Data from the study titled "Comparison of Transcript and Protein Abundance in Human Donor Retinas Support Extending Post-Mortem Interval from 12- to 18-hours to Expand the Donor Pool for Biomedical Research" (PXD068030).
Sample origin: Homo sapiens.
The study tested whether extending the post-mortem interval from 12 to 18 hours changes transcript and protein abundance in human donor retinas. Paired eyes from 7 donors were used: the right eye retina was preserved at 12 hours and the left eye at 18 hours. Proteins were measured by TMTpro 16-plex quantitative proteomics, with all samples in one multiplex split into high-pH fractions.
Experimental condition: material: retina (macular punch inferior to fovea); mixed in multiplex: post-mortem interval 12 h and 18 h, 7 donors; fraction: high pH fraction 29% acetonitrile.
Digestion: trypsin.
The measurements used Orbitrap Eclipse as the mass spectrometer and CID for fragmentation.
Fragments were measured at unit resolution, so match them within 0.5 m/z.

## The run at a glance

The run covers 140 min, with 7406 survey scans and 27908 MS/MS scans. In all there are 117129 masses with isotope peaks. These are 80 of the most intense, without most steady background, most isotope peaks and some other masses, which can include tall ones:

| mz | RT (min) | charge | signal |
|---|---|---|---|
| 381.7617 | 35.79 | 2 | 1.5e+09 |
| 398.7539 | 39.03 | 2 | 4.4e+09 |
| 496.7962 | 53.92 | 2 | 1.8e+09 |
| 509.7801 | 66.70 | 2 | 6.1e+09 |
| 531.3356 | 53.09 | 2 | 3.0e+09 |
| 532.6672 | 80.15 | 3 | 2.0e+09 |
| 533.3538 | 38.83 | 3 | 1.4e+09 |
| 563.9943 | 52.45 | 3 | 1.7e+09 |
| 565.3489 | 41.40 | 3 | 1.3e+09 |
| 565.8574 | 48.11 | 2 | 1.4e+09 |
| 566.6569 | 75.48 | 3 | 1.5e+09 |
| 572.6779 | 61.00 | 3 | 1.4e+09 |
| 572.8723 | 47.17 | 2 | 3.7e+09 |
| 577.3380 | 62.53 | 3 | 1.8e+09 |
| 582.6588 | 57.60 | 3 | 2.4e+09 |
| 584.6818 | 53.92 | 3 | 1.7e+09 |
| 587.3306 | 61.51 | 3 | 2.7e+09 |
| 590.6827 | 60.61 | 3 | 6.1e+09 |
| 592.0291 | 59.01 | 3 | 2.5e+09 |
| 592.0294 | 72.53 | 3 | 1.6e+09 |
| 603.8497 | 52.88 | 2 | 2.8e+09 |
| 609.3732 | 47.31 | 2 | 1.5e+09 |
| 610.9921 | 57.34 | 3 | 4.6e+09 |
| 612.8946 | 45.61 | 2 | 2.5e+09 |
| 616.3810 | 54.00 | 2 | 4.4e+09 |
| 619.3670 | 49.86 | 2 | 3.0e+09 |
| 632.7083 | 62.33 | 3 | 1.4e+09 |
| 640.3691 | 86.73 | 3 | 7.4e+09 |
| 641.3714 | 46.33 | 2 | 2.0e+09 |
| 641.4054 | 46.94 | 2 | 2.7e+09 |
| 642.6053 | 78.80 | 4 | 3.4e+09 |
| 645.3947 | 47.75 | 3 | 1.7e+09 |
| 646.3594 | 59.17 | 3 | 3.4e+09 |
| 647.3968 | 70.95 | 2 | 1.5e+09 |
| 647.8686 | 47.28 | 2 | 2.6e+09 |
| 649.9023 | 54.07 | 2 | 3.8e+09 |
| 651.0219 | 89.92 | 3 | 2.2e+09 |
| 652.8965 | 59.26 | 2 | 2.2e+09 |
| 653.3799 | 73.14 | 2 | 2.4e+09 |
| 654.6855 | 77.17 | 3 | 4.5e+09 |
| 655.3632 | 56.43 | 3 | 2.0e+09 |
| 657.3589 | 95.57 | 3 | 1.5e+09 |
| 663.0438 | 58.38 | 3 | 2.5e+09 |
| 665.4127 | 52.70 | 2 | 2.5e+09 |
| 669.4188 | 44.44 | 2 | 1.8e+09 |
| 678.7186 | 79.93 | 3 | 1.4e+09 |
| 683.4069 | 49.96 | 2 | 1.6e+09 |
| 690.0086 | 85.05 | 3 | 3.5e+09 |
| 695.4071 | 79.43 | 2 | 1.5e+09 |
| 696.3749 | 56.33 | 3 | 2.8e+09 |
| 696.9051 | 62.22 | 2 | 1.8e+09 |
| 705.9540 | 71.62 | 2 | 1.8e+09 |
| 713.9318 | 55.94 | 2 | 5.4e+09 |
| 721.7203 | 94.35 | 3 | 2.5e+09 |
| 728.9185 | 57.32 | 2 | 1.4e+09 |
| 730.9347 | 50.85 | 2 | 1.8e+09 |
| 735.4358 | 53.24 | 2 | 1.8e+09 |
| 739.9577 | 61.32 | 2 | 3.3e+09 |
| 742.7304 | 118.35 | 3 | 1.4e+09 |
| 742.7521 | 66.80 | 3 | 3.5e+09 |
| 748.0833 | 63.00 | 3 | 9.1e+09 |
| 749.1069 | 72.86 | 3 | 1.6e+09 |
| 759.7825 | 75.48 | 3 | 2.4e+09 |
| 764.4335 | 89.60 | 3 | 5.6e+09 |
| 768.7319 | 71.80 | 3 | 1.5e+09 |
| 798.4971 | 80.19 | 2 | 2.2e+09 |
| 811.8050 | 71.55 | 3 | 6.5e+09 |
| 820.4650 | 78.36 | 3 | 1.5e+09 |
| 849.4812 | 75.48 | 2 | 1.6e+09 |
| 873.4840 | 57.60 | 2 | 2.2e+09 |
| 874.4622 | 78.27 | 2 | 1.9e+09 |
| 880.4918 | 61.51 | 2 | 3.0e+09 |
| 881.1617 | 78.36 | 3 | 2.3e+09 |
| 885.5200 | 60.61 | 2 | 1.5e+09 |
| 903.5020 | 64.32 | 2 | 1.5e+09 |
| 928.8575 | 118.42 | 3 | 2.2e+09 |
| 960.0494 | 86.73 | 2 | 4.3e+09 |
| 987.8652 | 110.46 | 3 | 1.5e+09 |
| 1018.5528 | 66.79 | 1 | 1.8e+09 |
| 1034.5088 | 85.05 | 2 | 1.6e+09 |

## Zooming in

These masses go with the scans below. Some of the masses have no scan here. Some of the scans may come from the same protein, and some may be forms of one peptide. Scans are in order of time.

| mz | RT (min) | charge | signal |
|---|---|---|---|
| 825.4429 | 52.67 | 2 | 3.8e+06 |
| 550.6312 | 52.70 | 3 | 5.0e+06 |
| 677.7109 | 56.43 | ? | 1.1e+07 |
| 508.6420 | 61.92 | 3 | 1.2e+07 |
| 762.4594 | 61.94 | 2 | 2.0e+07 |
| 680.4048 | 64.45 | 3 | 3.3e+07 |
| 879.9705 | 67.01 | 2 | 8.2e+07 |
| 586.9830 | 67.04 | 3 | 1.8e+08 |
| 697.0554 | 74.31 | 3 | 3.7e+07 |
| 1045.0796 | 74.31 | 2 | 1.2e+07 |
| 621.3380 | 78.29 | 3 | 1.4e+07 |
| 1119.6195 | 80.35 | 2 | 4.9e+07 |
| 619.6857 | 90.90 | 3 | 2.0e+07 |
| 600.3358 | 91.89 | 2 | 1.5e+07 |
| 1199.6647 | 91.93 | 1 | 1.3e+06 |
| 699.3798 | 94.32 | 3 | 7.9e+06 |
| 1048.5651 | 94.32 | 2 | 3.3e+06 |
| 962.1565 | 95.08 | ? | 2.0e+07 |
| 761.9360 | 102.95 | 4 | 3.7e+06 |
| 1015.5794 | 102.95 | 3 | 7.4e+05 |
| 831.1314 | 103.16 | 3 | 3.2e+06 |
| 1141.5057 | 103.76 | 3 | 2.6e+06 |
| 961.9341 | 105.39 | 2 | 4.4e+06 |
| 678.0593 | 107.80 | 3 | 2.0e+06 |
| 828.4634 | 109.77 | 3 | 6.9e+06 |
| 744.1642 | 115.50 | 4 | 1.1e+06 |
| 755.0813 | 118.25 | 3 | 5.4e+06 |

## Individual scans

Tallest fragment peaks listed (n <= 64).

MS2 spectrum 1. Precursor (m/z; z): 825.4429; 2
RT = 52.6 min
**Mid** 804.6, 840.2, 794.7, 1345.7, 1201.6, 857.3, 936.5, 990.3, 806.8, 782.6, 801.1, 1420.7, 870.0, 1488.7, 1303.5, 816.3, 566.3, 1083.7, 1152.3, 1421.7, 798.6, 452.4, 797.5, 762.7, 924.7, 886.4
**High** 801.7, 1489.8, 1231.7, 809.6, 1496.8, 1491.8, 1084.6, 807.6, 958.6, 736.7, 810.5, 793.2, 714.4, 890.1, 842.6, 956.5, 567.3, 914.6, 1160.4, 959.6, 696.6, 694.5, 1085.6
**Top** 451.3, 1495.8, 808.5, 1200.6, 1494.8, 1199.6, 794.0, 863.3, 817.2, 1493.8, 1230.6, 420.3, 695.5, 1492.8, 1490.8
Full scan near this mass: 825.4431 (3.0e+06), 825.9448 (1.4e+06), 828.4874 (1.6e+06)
Best hit: [+304.2071]-DFFQNQDK[+304.2071], probability 0.99
Annotated peaks:
- 420.3: b1
- 451.3: y1
- 452.4: y1 iso1
- 566.3: y2
- 567.3: b2
- 694.5: y3
- 714.4: b3
- 808.5: y4
- 809.6: y4 iso1
- 816.3: parent-18(2+)
- 936.5: y5
- 956.5: b5
- 1083.7: y6
- 1084.6: b6
- 1085.6: b6 iso1
- 1199.6: b7
- 1230.6: y7
- 1231.7: y7 iso1

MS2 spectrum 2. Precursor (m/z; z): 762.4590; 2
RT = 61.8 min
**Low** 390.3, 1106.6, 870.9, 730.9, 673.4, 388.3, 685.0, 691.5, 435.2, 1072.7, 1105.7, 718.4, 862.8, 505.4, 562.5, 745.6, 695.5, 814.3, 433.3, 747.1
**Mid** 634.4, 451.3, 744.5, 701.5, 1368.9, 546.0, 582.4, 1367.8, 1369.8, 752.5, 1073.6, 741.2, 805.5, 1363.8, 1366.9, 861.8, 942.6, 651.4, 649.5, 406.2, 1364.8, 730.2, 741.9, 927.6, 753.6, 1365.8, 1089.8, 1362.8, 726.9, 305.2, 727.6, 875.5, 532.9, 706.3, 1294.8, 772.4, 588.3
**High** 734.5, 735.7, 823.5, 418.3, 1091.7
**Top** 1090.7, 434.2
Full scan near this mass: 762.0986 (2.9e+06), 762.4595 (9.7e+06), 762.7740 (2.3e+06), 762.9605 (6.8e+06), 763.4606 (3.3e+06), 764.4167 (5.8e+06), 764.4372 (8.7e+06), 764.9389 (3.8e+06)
Best hit: [+304.2071]-EPGIAGLMK[+304.2071], probability 0.99
Annotated peaks:
- 406.2: a1
- 433.3: y1-18
- 434.2: b1
- 435.2: b1 iso1
- 451.3: y1
- 546.0: y8(2+)
- 582.4: y2
- 588.3: b3
- 673.4: a4
- 695.5: y3
- 701.5: b4
- 734.5: y4-18
- 744.5: a5
- 752.5: y4
- 772.4: b5
- 805.5: y5-18
- 823.5: y5
- 942.6: b7
- 1072.7: y8-18
- 1073.6: b8
- 1090.7: y8
- 1091.7: y8 iso1

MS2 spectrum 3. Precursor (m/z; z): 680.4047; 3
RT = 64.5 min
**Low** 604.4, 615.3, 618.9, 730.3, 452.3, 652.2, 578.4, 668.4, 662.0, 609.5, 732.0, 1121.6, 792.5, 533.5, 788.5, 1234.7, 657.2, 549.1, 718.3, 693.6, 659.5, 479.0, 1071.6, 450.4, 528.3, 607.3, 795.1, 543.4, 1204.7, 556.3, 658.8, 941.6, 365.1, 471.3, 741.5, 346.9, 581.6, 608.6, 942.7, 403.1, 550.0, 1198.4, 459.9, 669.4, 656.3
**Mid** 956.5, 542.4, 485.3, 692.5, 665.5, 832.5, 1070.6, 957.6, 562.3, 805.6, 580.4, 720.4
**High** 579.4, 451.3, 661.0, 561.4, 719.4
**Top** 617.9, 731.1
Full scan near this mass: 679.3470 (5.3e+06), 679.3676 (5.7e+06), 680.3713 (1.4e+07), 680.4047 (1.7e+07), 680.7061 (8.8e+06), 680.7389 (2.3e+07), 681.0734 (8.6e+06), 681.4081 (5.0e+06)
Best hit: [+304.2071]-SSQGQSELILLQK[+304.2071], probability 0.99
Annotated peaks:
- 451.3: y1
- 452.3: y1 iso1
- 561.4: b8(2+) or y2-18
- 579.4: y2
- 580.4: y2 iso1
- 607.3: b3
- 617.9: b9(2+)
- 665.5: b10-18(2+)
- 692.5: y3
- 693.6: y3 iso1
- 731.1: b11(2+)
- 792.5: b5
- 795.1: b12(2+)
- 805.6: y4
- 1121.6: b8
- 1234.7: b9

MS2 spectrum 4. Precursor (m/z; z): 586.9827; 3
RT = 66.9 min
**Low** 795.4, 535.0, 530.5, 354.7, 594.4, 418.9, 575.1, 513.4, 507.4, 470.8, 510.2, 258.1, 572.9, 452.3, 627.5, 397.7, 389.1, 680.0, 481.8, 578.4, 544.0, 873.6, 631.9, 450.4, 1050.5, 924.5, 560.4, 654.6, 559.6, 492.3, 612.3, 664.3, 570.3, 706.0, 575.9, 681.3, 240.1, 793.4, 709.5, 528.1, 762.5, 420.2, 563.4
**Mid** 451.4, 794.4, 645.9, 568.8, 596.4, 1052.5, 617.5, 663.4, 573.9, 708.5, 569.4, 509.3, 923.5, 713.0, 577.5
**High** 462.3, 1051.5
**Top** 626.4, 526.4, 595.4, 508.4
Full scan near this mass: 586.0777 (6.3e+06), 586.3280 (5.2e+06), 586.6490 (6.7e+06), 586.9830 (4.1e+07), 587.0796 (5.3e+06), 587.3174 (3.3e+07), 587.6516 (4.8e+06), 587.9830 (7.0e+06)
Best hit: [+304.2071]-N[+0.9840]GWMEQISGK[+304.2071], probability 0.99
Annotated peaks:
- 354.7: y4(2+)
- 418.9: y5(2+)
- 420.2: b1
- 451.4: y1
- 452.3: y1 iso1
- 462.3: b5(2+)
- 508.4: y2
- 509.3: y2 iso1
- 526.4: b6(2+)
- 595.4: y3
- 596.4: y3 iso1
- 617.5: b8-18(2+)
- 626.4: b8(2+)
- 645.9: b9-18(2+)
- 663.4: b3
- 664.3: b3 iso1
- 708.5: y4
- 709.5: y4 iso1
- 794.4: b4
- 795.4: b4 iso1
- 923.5: b5
- 924.5: b5 iso1
- 1051.5: b6
- 1052.5: b6 iso1

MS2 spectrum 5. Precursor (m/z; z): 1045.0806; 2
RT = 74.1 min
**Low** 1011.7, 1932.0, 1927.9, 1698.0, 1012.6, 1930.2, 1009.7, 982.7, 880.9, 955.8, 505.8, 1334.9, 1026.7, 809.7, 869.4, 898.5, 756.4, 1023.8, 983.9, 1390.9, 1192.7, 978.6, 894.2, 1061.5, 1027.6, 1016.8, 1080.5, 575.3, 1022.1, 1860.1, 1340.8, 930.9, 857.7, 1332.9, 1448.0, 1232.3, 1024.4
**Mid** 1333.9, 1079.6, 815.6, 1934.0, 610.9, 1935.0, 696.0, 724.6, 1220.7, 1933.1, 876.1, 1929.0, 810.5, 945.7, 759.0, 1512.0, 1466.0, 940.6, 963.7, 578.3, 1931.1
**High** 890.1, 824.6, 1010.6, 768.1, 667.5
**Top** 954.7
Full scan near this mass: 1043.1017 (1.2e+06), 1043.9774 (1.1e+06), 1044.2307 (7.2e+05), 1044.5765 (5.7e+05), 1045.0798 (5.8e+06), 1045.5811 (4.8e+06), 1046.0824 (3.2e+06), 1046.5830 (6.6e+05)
Best hit: [+304.2071]-SGEK[+304.2071]PLLGGSLMEY, probability 0.99
Annotated peaks:
- 578.3: b3
- 667.5: b7(2+)
- 696.0: b8(2+)
- 756.4: y7
- 768.1: b10(2+)
- 815.6: b11-18(2+)
- 824.6: b11(2+)
- 869.4: y8
- 890.1: b12(2+)
- 954.7: b13(2+)
- 1010.6: b4
- 1011.7: b4 iso1
- 1061.5: y10-18
- 1079.6: y10
- 1080.5: y10 iso1
- 1192.7: a6
- 1220.7: b6
- 1333.9: b7
- 1334.9: b7 iso1
- 1390.9: b8
- 1448.0: b9
- 1512.0: y11
- 1698.0: y13

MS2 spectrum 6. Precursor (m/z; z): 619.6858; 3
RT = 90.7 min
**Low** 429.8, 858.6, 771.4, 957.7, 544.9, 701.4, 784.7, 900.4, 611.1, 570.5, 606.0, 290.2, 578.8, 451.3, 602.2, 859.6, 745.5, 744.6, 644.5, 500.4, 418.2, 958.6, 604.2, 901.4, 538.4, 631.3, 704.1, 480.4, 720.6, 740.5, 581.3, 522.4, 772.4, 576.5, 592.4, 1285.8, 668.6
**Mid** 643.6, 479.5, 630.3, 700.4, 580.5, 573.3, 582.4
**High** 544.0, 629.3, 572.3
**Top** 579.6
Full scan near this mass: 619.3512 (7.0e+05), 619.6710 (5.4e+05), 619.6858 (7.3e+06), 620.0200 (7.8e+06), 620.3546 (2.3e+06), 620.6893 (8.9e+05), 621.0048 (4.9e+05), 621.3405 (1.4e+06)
Best hit: [+304.2071]-IVDLLVEAAGPGQDR, probability 0.99
Annotated peaks:
- 290.2: y2
- 429.8: b5(2+)
- 479.5: b6(2+)
- 544.0: b7(2+)
- 570.5: b8-18(2+)
- 572.3: y5
- 573.3: y5 iso1
- 579.6: b8(2+)
- 606.0: b9-18(2+)
- 629.3: y6
- 630.3: y6 iso1
- 643.6: b10(2+)
- 700.4: y7
- 701.4: y7 iso1
- 745.5: b4
- 771.4: y8
- 772.4: y8 iso1
- 784.7: b13(2+)
- 858.6: b5
- 859.6: b5 iso1
- 900.4: y9
- 901.4: y9 iso1
- 957.7: b6
- 958.6: b6 iso1
- 1285.8: b10

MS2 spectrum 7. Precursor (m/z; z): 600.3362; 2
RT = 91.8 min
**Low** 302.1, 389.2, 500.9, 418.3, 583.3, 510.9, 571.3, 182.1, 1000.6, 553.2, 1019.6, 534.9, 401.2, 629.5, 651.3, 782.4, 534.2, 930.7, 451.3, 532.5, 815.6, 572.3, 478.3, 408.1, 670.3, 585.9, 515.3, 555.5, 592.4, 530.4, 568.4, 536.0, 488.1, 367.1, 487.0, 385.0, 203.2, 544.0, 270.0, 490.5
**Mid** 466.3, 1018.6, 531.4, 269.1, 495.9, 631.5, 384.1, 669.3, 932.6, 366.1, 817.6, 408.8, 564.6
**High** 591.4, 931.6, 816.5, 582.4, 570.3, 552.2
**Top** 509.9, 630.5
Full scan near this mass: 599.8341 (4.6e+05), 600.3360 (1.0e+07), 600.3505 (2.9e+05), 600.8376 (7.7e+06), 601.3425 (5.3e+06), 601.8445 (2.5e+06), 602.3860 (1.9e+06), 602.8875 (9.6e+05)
Best hit: [+304.2071]-LIVWDSY, probability 0.99
Annotated peaks:
- 182.1: y1
- 269.1: y2
- 366.1: y3-18
- 367.1: y3-18 iso1
- 384.1: y3
- 385.0: y3 iso1
- 418.3: b1
- 531.4: b2
- 532.5: b2 iso1
- 552.2: y4-18
- 553.2: y4-18 iso1
- 570.3: y4
- 571.3: y4 iso1
- 591.4: parent-18(2+)
- 630.5: b3
- 631.5: b3 iso1
- 651.3: y5-18
- 669.3: y5
- 670.3: y5 iso1
- 782.4: y6
- 816.5: b4
- 817.6: b4 iso1
- 931.6: b5
- 932.6: b5 iso1
- 1000.6: b6-18
- 1018.6: b6
- 1019.6: b6 iso1

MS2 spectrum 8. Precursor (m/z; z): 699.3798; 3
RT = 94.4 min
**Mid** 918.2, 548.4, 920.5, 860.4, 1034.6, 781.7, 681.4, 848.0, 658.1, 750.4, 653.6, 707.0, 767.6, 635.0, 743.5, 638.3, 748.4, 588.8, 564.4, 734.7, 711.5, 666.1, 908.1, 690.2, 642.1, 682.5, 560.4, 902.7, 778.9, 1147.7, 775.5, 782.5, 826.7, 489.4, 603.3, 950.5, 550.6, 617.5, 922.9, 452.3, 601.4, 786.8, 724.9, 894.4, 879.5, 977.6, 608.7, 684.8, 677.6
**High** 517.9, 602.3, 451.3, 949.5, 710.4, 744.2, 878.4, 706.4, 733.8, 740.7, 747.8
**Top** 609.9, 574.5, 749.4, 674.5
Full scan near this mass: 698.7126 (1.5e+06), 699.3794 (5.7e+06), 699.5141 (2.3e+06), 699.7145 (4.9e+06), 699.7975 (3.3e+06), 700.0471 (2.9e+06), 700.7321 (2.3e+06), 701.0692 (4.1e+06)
Best hit: [+304.2071]-EYLPIGGLAEFC[+47.9847]K[+304.2071], probability 0.90
Annotated peaks:
- 451.3: y1
- 452.3: y1 iso1
- 489.4: b6(2+)
- 517.9: b7(2+)
- 560.4: y7(2+)
- 574.5: b8(2+)
- 588.8: y8(2+)
- 602.3: y2
- 603.3: y2 iso1
- 609.9: b9(2+)
- 674.5: b10(2+)
- 710.4: b3
- 711.5: b3 iso1
- 748.4: b11(2+)
- 749.4: y3
- 860.4: y4-18
- 878.4: y4
- 879.5: y4 iso1
- 920.5: b5
- 949.5: y5
- 950.5: y5 iso1
- 977.6: b6
- 1034.6: b7
- 1147.7: b8

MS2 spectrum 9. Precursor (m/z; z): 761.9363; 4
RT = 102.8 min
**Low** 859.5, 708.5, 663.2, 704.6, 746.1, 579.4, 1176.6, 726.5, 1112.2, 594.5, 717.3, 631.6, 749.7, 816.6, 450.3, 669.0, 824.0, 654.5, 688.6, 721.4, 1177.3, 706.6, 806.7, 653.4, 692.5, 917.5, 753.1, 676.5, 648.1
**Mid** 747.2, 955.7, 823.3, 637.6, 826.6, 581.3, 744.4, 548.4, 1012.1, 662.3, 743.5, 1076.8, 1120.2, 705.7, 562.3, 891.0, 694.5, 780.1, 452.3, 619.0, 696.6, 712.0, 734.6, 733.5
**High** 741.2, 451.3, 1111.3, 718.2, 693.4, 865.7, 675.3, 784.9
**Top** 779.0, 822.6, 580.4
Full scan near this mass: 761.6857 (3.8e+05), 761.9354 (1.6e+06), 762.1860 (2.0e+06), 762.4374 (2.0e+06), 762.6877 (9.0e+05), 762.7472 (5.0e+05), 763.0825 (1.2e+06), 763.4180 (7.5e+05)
Best hit: [+304.2071]-EK[+304.2071]EQLSSLQEELESLLEK[+304.2071], probability 0.99
Annotated peaks:
- 451.3: y1
- 452.3: y1 iso1
- 580.4: y2
- 581.3: y2 iso1
- 662.3: b6(2+)
- 693.4: y3
- 694.5: y3 iso1
- 826.6: b9(2+)
- 891.0: b10(2+)
- 955.7: b11(2+)
- 1012.1: b12(2+)
- 1076.8: b13(2+)
- 1111.3: b14-18(2+)
- 1120.2: b14(2+)

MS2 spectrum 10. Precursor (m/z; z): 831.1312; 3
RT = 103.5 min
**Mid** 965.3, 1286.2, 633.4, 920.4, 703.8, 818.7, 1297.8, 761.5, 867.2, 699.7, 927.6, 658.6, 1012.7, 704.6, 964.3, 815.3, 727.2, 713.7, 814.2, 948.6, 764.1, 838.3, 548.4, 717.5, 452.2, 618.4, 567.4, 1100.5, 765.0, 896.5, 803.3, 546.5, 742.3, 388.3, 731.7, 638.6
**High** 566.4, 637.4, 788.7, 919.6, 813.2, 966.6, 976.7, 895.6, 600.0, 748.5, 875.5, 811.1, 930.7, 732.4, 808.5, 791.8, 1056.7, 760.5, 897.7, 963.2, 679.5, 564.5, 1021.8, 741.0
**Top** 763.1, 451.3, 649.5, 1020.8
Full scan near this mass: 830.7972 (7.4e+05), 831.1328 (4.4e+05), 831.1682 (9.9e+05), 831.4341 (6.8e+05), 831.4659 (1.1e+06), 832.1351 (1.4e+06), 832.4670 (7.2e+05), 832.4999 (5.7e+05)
Best hit: [+304.2071]-TGVAFFEAAVQVGTEDLK[+304.2071] with an M+1 precursor, probability 0.99
Annotated peaks:
- 451.3: y1
- 452.2: y1 iso1
- 546.5: y2-18
- 564.5: y2
- 600.0: b9(2+)
- 633.4: b4
- 649.5: b10(2+)
- 679.5: y3
- 713.7: b11(2+)
- 763.1: b12(2+)
- 791.8: b13(2+)
- 808.5: y4
- 897.7: b15-18(2+)
- 927.6: b6
- 948.6: y6-18
- 965.3: y15(2+)
- 966.6: y6
- 1020.8: b17(2+)
- 1056.7: b7
- 1297.8: b10

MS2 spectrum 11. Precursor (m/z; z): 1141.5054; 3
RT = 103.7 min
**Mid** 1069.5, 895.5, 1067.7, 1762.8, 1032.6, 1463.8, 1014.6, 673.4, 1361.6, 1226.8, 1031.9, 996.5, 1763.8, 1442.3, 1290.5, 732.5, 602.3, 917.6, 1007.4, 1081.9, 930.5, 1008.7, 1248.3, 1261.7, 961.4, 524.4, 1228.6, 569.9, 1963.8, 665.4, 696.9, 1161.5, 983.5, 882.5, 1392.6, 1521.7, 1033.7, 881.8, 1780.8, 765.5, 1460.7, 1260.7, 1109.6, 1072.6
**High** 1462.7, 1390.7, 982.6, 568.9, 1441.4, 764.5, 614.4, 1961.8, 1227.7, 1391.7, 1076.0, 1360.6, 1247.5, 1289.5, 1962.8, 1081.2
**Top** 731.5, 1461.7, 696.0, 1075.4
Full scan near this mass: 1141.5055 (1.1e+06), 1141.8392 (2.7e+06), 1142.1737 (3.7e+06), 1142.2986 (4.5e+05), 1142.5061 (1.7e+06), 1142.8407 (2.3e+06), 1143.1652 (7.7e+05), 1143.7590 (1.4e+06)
Best hit: [+304.2071]-SSWVMTC[+57.0215]AYAPSGNFVAC[+57.0215]GGLDNMC[+57.0215]SIY, probability 0.90
Annotated peaks:
- 614.4: b8(2+)
- 665.4: b3
- 673.4: y5
- 696.0: b9(2+)
- 731.5: b10(2+)
- 764.5: b4
- 765.5: b4 iso1
- 895.5: b5
- 982.6: b15(2+)
- 996.5: b6
- 1067.7: b17(2+)
- 1072.6: y9
- 1227.7: b8
- 1228.6: b8 iso1
- 1289.5: y11
- 1290.5: y11 iso1
- 1360.6: y12
- 1361.6: y12 iso1
- 1390.7: b9
- 1391.7: b9 iso1
- 1441.4: b24(2+)
- 1461.7: b10
- 1462.7: b10 iso1
- 1521.7: b25(2+)
- 1961.8: y18
- 1962.8: y18 iso1

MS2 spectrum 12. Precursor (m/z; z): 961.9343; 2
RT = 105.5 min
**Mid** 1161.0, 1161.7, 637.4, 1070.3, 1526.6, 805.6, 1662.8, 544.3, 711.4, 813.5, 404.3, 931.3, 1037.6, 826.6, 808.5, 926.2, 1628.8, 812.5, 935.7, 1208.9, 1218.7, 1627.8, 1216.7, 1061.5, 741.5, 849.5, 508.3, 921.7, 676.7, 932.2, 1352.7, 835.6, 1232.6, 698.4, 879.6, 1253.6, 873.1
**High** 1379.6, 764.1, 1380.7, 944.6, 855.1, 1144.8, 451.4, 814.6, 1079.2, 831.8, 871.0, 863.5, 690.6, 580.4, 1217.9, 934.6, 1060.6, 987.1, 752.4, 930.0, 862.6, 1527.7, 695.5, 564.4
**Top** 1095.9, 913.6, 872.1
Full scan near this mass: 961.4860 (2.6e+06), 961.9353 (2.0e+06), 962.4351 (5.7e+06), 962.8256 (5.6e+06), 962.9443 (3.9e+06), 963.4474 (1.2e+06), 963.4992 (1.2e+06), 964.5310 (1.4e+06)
Best hit: [+304.2071]-VFFDSC[+57.0215]DGFFTNY, probability 0.90
Annotated peaks:
- 404.3: b1
- 544.3: y4
- 698.4: b3
- 813.5: b4
- 863.5: y7
- 1060.6: b6
- 1061.5: b6 iso1
- 1232.6: b8
- 1379.6: b9
- 1380.7: b9 iso1
- 1526.6: b10
- 1527.7: b10 iso1
- 1627.8: b11
- 1628.8: b11 iso1

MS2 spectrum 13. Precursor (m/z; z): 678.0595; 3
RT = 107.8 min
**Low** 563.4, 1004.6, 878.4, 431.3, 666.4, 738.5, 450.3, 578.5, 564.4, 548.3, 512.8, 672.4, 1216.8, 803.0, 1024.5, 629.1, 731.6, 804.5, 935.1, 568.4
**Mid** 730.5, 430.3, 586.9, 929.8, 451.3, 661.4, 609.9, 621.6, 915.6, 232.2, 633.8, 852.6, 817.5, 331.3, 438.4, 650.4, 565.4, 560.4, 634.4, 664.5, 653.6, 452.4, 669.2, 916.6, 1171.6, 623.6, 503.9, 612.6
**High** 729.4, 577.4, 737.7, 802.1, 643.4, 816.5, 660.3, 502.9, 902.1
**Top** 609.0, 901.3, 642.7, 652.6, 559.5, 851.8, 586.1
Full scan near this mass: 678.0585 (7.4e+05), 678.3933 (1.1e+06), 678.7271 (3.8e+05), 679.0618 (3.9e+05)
Best hit: [+304.2071]-ADVTLAELVSGLEVVGR, probability 0.90
Annotated peaks:
- 232.2: y2
- 331.3: y3
- 430.3: y4
- 431.3: y4 iso1
- 438.4: b6(2+)
- 502.9: b7(2+)
- 559.5: b8(2+) or y5
- 609.0: b9(2+)
- 643.4: b10-18(2+)
- 652.6: b10(2+)
- 672.4: y6
- 729.4: y7
- 730.5: y7 iso1
- 737.7: b12(2+)
- 802.1: b13(2+)
- 804.5: b5
- 816.5: y8
- 817.5: y8 iso1
- 851.8: b14(2+)
- 901.3: b15(2+)
- 915.6: y9
- 916.6: y9 iso1
- 929.8: b16(2+)
- 1004.6: b7
- 1216.8: b9

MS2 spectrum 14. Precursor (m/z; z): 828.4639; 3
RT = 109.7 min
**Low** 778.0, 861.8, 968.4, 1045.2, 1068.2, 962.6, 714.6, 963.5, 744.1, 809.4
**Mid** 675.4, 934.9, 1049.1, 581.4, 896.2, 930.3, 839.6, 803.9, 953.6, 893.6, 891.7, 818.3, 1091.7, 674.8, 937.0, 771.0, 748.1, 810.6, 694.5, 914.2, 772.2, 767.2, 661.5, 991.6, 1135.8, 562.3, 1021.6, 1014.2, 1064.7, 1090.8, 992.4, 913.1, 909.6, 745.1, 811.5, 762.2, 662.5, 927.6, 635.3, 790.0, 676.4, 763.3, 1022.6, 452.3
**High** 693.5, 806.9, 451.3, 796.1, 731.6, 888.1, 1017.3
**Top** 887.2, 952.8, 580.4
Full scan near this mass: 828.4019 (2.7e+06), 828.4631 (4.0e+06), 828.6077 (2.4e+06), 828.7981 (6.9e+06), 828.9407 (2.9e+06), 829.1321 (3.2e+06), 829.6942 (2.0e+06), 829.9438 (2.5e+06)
Against scan 9, this peptide measures about 561.35 Da lighter. The peaks in common include that scan's y1, y2 and y3. Shifted by that mass, divided by the ion's charge: scan 9's b11(2+) to 674.8 (b9(2+) here), b12(2+) to 731.6 (b10(2+) here), b13(2+) to 796.1 (b11(2+) here), b14(2+) to 839.6 (b12(2+) here).
Best hit: [+304.2071]-EQLSSLQEELESLLEK[+304.2071], probability 0.99
Annotated peaks:
- 451.3: y1
- 452.3: y1 iso1
- 580.4: y2
- 581.4: y2 iso1
- 674.8: b9(2+)
- 675.4: b3
- 676.4: b3 iso1
- 693.5: y3
- 694.5: y3 iso1
- 731.6: b10(2+)
- 796.1: b11(2+)
- 818.3: y11(2+)
- 839.6: b12(2+)
- 887.2: b13-18(2+)
- 893.6: y5
- 896.2: b13(2+) or y13-18(2+)
- 952.8: b14(2+)
- 962.6: b6
- 1017.3: b15(2+)
- 1135.8: y7

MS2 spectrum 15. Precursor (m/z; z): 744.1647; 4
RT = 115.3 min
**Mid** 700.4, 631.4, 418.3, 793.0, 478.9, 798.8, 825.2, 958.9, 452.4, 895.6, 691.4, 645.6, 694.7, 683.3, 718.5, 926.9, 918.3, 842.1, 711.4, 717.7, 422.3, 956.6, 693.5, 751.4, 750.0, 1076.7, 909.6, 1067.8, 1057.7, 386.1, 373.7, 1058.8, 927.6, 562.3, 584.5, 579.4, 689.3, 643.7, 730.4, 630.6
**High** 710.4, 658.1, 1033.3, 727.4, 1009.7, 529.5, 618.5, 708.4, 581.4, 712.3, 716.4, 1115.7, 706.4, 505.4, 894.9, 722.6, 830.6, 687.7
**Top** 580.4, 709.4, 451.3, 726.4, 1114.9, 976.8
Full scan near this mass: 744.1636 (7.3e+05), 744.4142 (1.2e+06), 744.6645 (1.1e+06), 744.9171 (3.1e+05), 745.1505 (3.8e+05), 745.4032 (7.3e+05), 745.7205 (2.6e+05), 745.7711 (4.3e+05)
Best hit: [+304.2071]-LSIQPLTQEEFDFVLSLEEK[+304.2071], probability 0.99
Annotated peaks:
- 418.3: b1
- 451.3: y1
- 452.4: y1 iso1
- 505.4: b2
- 529.5: b7(2+)
- 580.4: y2
- 581.4: y2 iso1
- 618.5: b3
- 691.4: y3-18
- 709.4: y3
- 710.4: y3 iso1
- 718.5: a4
- 722.6: b10(2+)
- 830.6: y11(2+)
- 909.6: y5
- 956.6: b6
- 958.9: y13(2+)
- 976.8: b14(2+)
- 1009.7: y14(2+)
- 1033.3: b15(2+)
- 1057.7: b7
- 1067.8: b16-18(2+)
- 1076.7: b16(2+)
- 1114.9: y16(2+)

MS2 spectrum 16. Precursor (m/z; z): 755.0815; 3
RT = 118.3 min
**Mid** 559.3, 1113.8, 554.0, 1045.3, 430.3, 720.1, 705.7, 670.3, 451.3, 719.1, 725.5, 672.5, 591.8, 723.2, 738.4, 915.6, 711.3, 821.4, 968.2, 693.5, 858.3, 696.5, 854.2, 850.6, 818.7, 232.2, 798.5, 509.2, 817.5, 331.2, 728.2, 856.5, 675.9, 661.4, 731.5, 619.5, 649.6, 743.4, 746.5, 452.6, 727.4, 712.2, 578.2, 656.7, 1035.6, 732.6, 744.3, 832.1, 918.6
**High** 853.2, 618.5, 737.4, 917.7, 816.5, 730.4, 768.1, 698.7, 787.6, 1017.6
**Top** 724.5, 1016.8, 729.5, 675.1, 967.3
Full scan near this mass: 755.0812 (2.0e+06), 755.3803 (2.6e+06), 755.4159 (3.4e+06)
Relative to scan 13, this peptide measures about 231.07 Da heavier. Shared peaks include scan 13's y2, y3, y4, y6, y7, y8 and y9. Shifted by that mass, divided by the ion's charge: scan 13's b5 to 1035.6 (b7 here), b7(2+) to 618.5 (b9(2+) here), b9(2+) to 724.5 (b11(2+) here), b10(2+) to 768.1 (b12(2+) here), b12(2+) to 853.2 (b14(2+) here).
Best hit: [+304.2071]-AC[+57.0215]ADVTLAELVSGLEVVGR, probability 0.90
Annotated peaks:
- 232.2: y2
- 331.2: y3
- 430.3: y4
- 559.3: y5
- 618.5: b9(2+)
- 672.5: y6
- 675.1: b10(2+)
- 724.5: b11(2+)
- 729.5: y7
- 730.4: y7 iso1
- 768.1: b12(2+)
- 787.6: b13-18(2+)
- 798.5: y8-18
- 816.5: y8
- 817.5: y8 iso1
- 821.4: b5
- 853.2: b14(2+)
- 915.6: y9
- 917.7: b15(2+)
- 967.3: b16(2+)
- 1016.8: b17(2+)
- 1035.6: b7
- 1045.3: b18(2+)

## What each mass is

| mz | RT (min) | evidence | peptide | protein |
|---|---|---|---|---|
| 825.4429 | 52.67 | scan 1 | [+304.2071]-DFFQNQDK[+304.2071] | ENGASE |
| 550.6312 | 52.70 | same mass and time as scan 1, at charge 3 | [+304.2071]-DFFQNQDK[+304.2071] | ENGASE |
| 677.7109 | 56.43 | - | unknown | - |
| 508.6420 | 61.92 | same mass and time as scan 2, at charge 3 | [+304.2071]-EPGIAGLMK[+304.2071] | THYN1 |
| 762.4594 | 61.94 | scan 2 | [+304.2071]-EPGIAGLMK[+304.2071] | THYN1 |
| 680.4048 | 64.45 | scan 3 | [+304.2071]-SSQGQSELILLQK[+304.2071] | BZW2 |
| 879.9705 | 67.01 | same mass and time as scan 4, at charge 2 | [+304.2071]-N[+0.9840]GWMEQISGK[+304.2071] | HP1BP3 |
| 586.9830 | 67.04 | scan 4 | [+304.2071]-N[+0.9840]GWMEQISGK[+304.2071] | HP1BP3 |
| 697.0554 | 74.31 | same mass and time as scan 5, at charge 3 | [+304.2071]-SGEK[+304.2071]PLLGGSLMEY | HP1BP3 |
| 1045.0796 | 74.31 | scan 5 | [+304.2071]-SGEK[+304.2071]PLLGGSLMEY | HP1BP3 |
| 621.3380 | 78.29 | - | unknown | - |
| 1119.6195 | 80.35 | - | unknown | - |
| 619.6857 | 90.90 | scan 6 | [+304.2071]-IVDLLVEAAGPGQDR | ENGASE |
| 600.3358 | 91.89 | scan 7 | [+304.2071]-LIVWDSY | GNB3 |
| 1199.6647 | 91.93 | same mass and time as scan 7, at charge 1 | [+304.2071]-LIVWDSY | GNB3 |
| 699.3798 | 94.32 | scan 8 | [+304.2071]-EYLPIGGLAEFC[+47.9847]K[+304.2071] | GOT2 |
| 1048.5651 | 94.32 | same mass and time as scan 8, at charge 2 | [+304.2071]-EYLPIGGLAEFC[+47.9847]K[+304.2071] | GOT2 |
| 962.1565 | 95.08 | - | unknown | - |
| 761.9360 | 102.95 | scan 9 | [+304.2071]-EK[+304.2071]EQLSSLQEELESLLEK[+304.2071] | TAF7 |
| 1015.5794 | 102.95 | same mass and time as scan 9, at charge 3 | [+304.2071]-EK[+304.2071]EQLSSLQEELESLLEK[+304.2071] | TAF7 |
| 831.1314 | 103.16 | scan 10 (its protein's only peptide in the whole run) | [+304.2071]-TGVAFFEAAVQVGTEDLK[+304.2071] with an M+1 precursor | GPSM1 (rests on one peptide) |
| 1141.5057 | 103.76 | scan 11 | [+304.2071]-SSWVMTC[+57.0215]AYAPSGNFVAC[+57.0215]GGLDNMC[+57.0215]SIY | GNB3 |
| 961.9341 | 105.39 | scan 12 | [+304.2071]-VFFDSC[+57.0215]DGFFTNY | ENGASE |
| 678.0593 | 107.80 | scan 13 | [+304.2071]-ADVTLAELVSGLEVVGR | GNB3 |
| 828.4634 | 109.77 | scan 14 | [+304.2071]-EQLSSLQEELESLLEK[+304.2071] | TAF7 |
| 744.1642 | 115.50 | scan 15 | [+304.2071]-LSIQPLTQEEFDFVLSLEEK[+304.2071] | THYN1 |
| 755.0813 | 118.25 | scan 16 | [+304.2071]-AC[+57.0215]ADVTLAELVSGLEVVGR | GNB3 |

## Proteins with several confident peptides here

- Scans 1, 6 and 12: 3 peptides of Cytosolic endo-beta-N-acetylglucosaminidase (ENGASE, Q8NFI3). These scans cover residues 292-304, 374-381 and 697-711 of its 743 residues.
- Scans 2 and 15: 2 peptides of Thymocyte nuclear protein 1 (THYN1, Q9P016). These scans cover residues 120-128 and 203-222 of its 225 residues.
- Scans 4 and 5: 2 peptides of Heterochromatin protein 1-binding protein 3 (HP1BP3, Q5SSJ5). These scans cover residues 331-344 and 394-403 of its 553 residues.
- Scans 7, 11, 13 and 16: 4 peptides of Guanine nucleotide-binding protein G(I)/G(S)/G(T) subunit beta-3 (GNB3, P16520). These scans cover residues 24-42, 79-85 and 97-124 of its 340 residues.
- Scans 9 and 14: 2 peptides of Transcription initiation factor TFIID subunit 7 (TAF7, Q15545). These scans cover residues 332-349 of its 349 residues.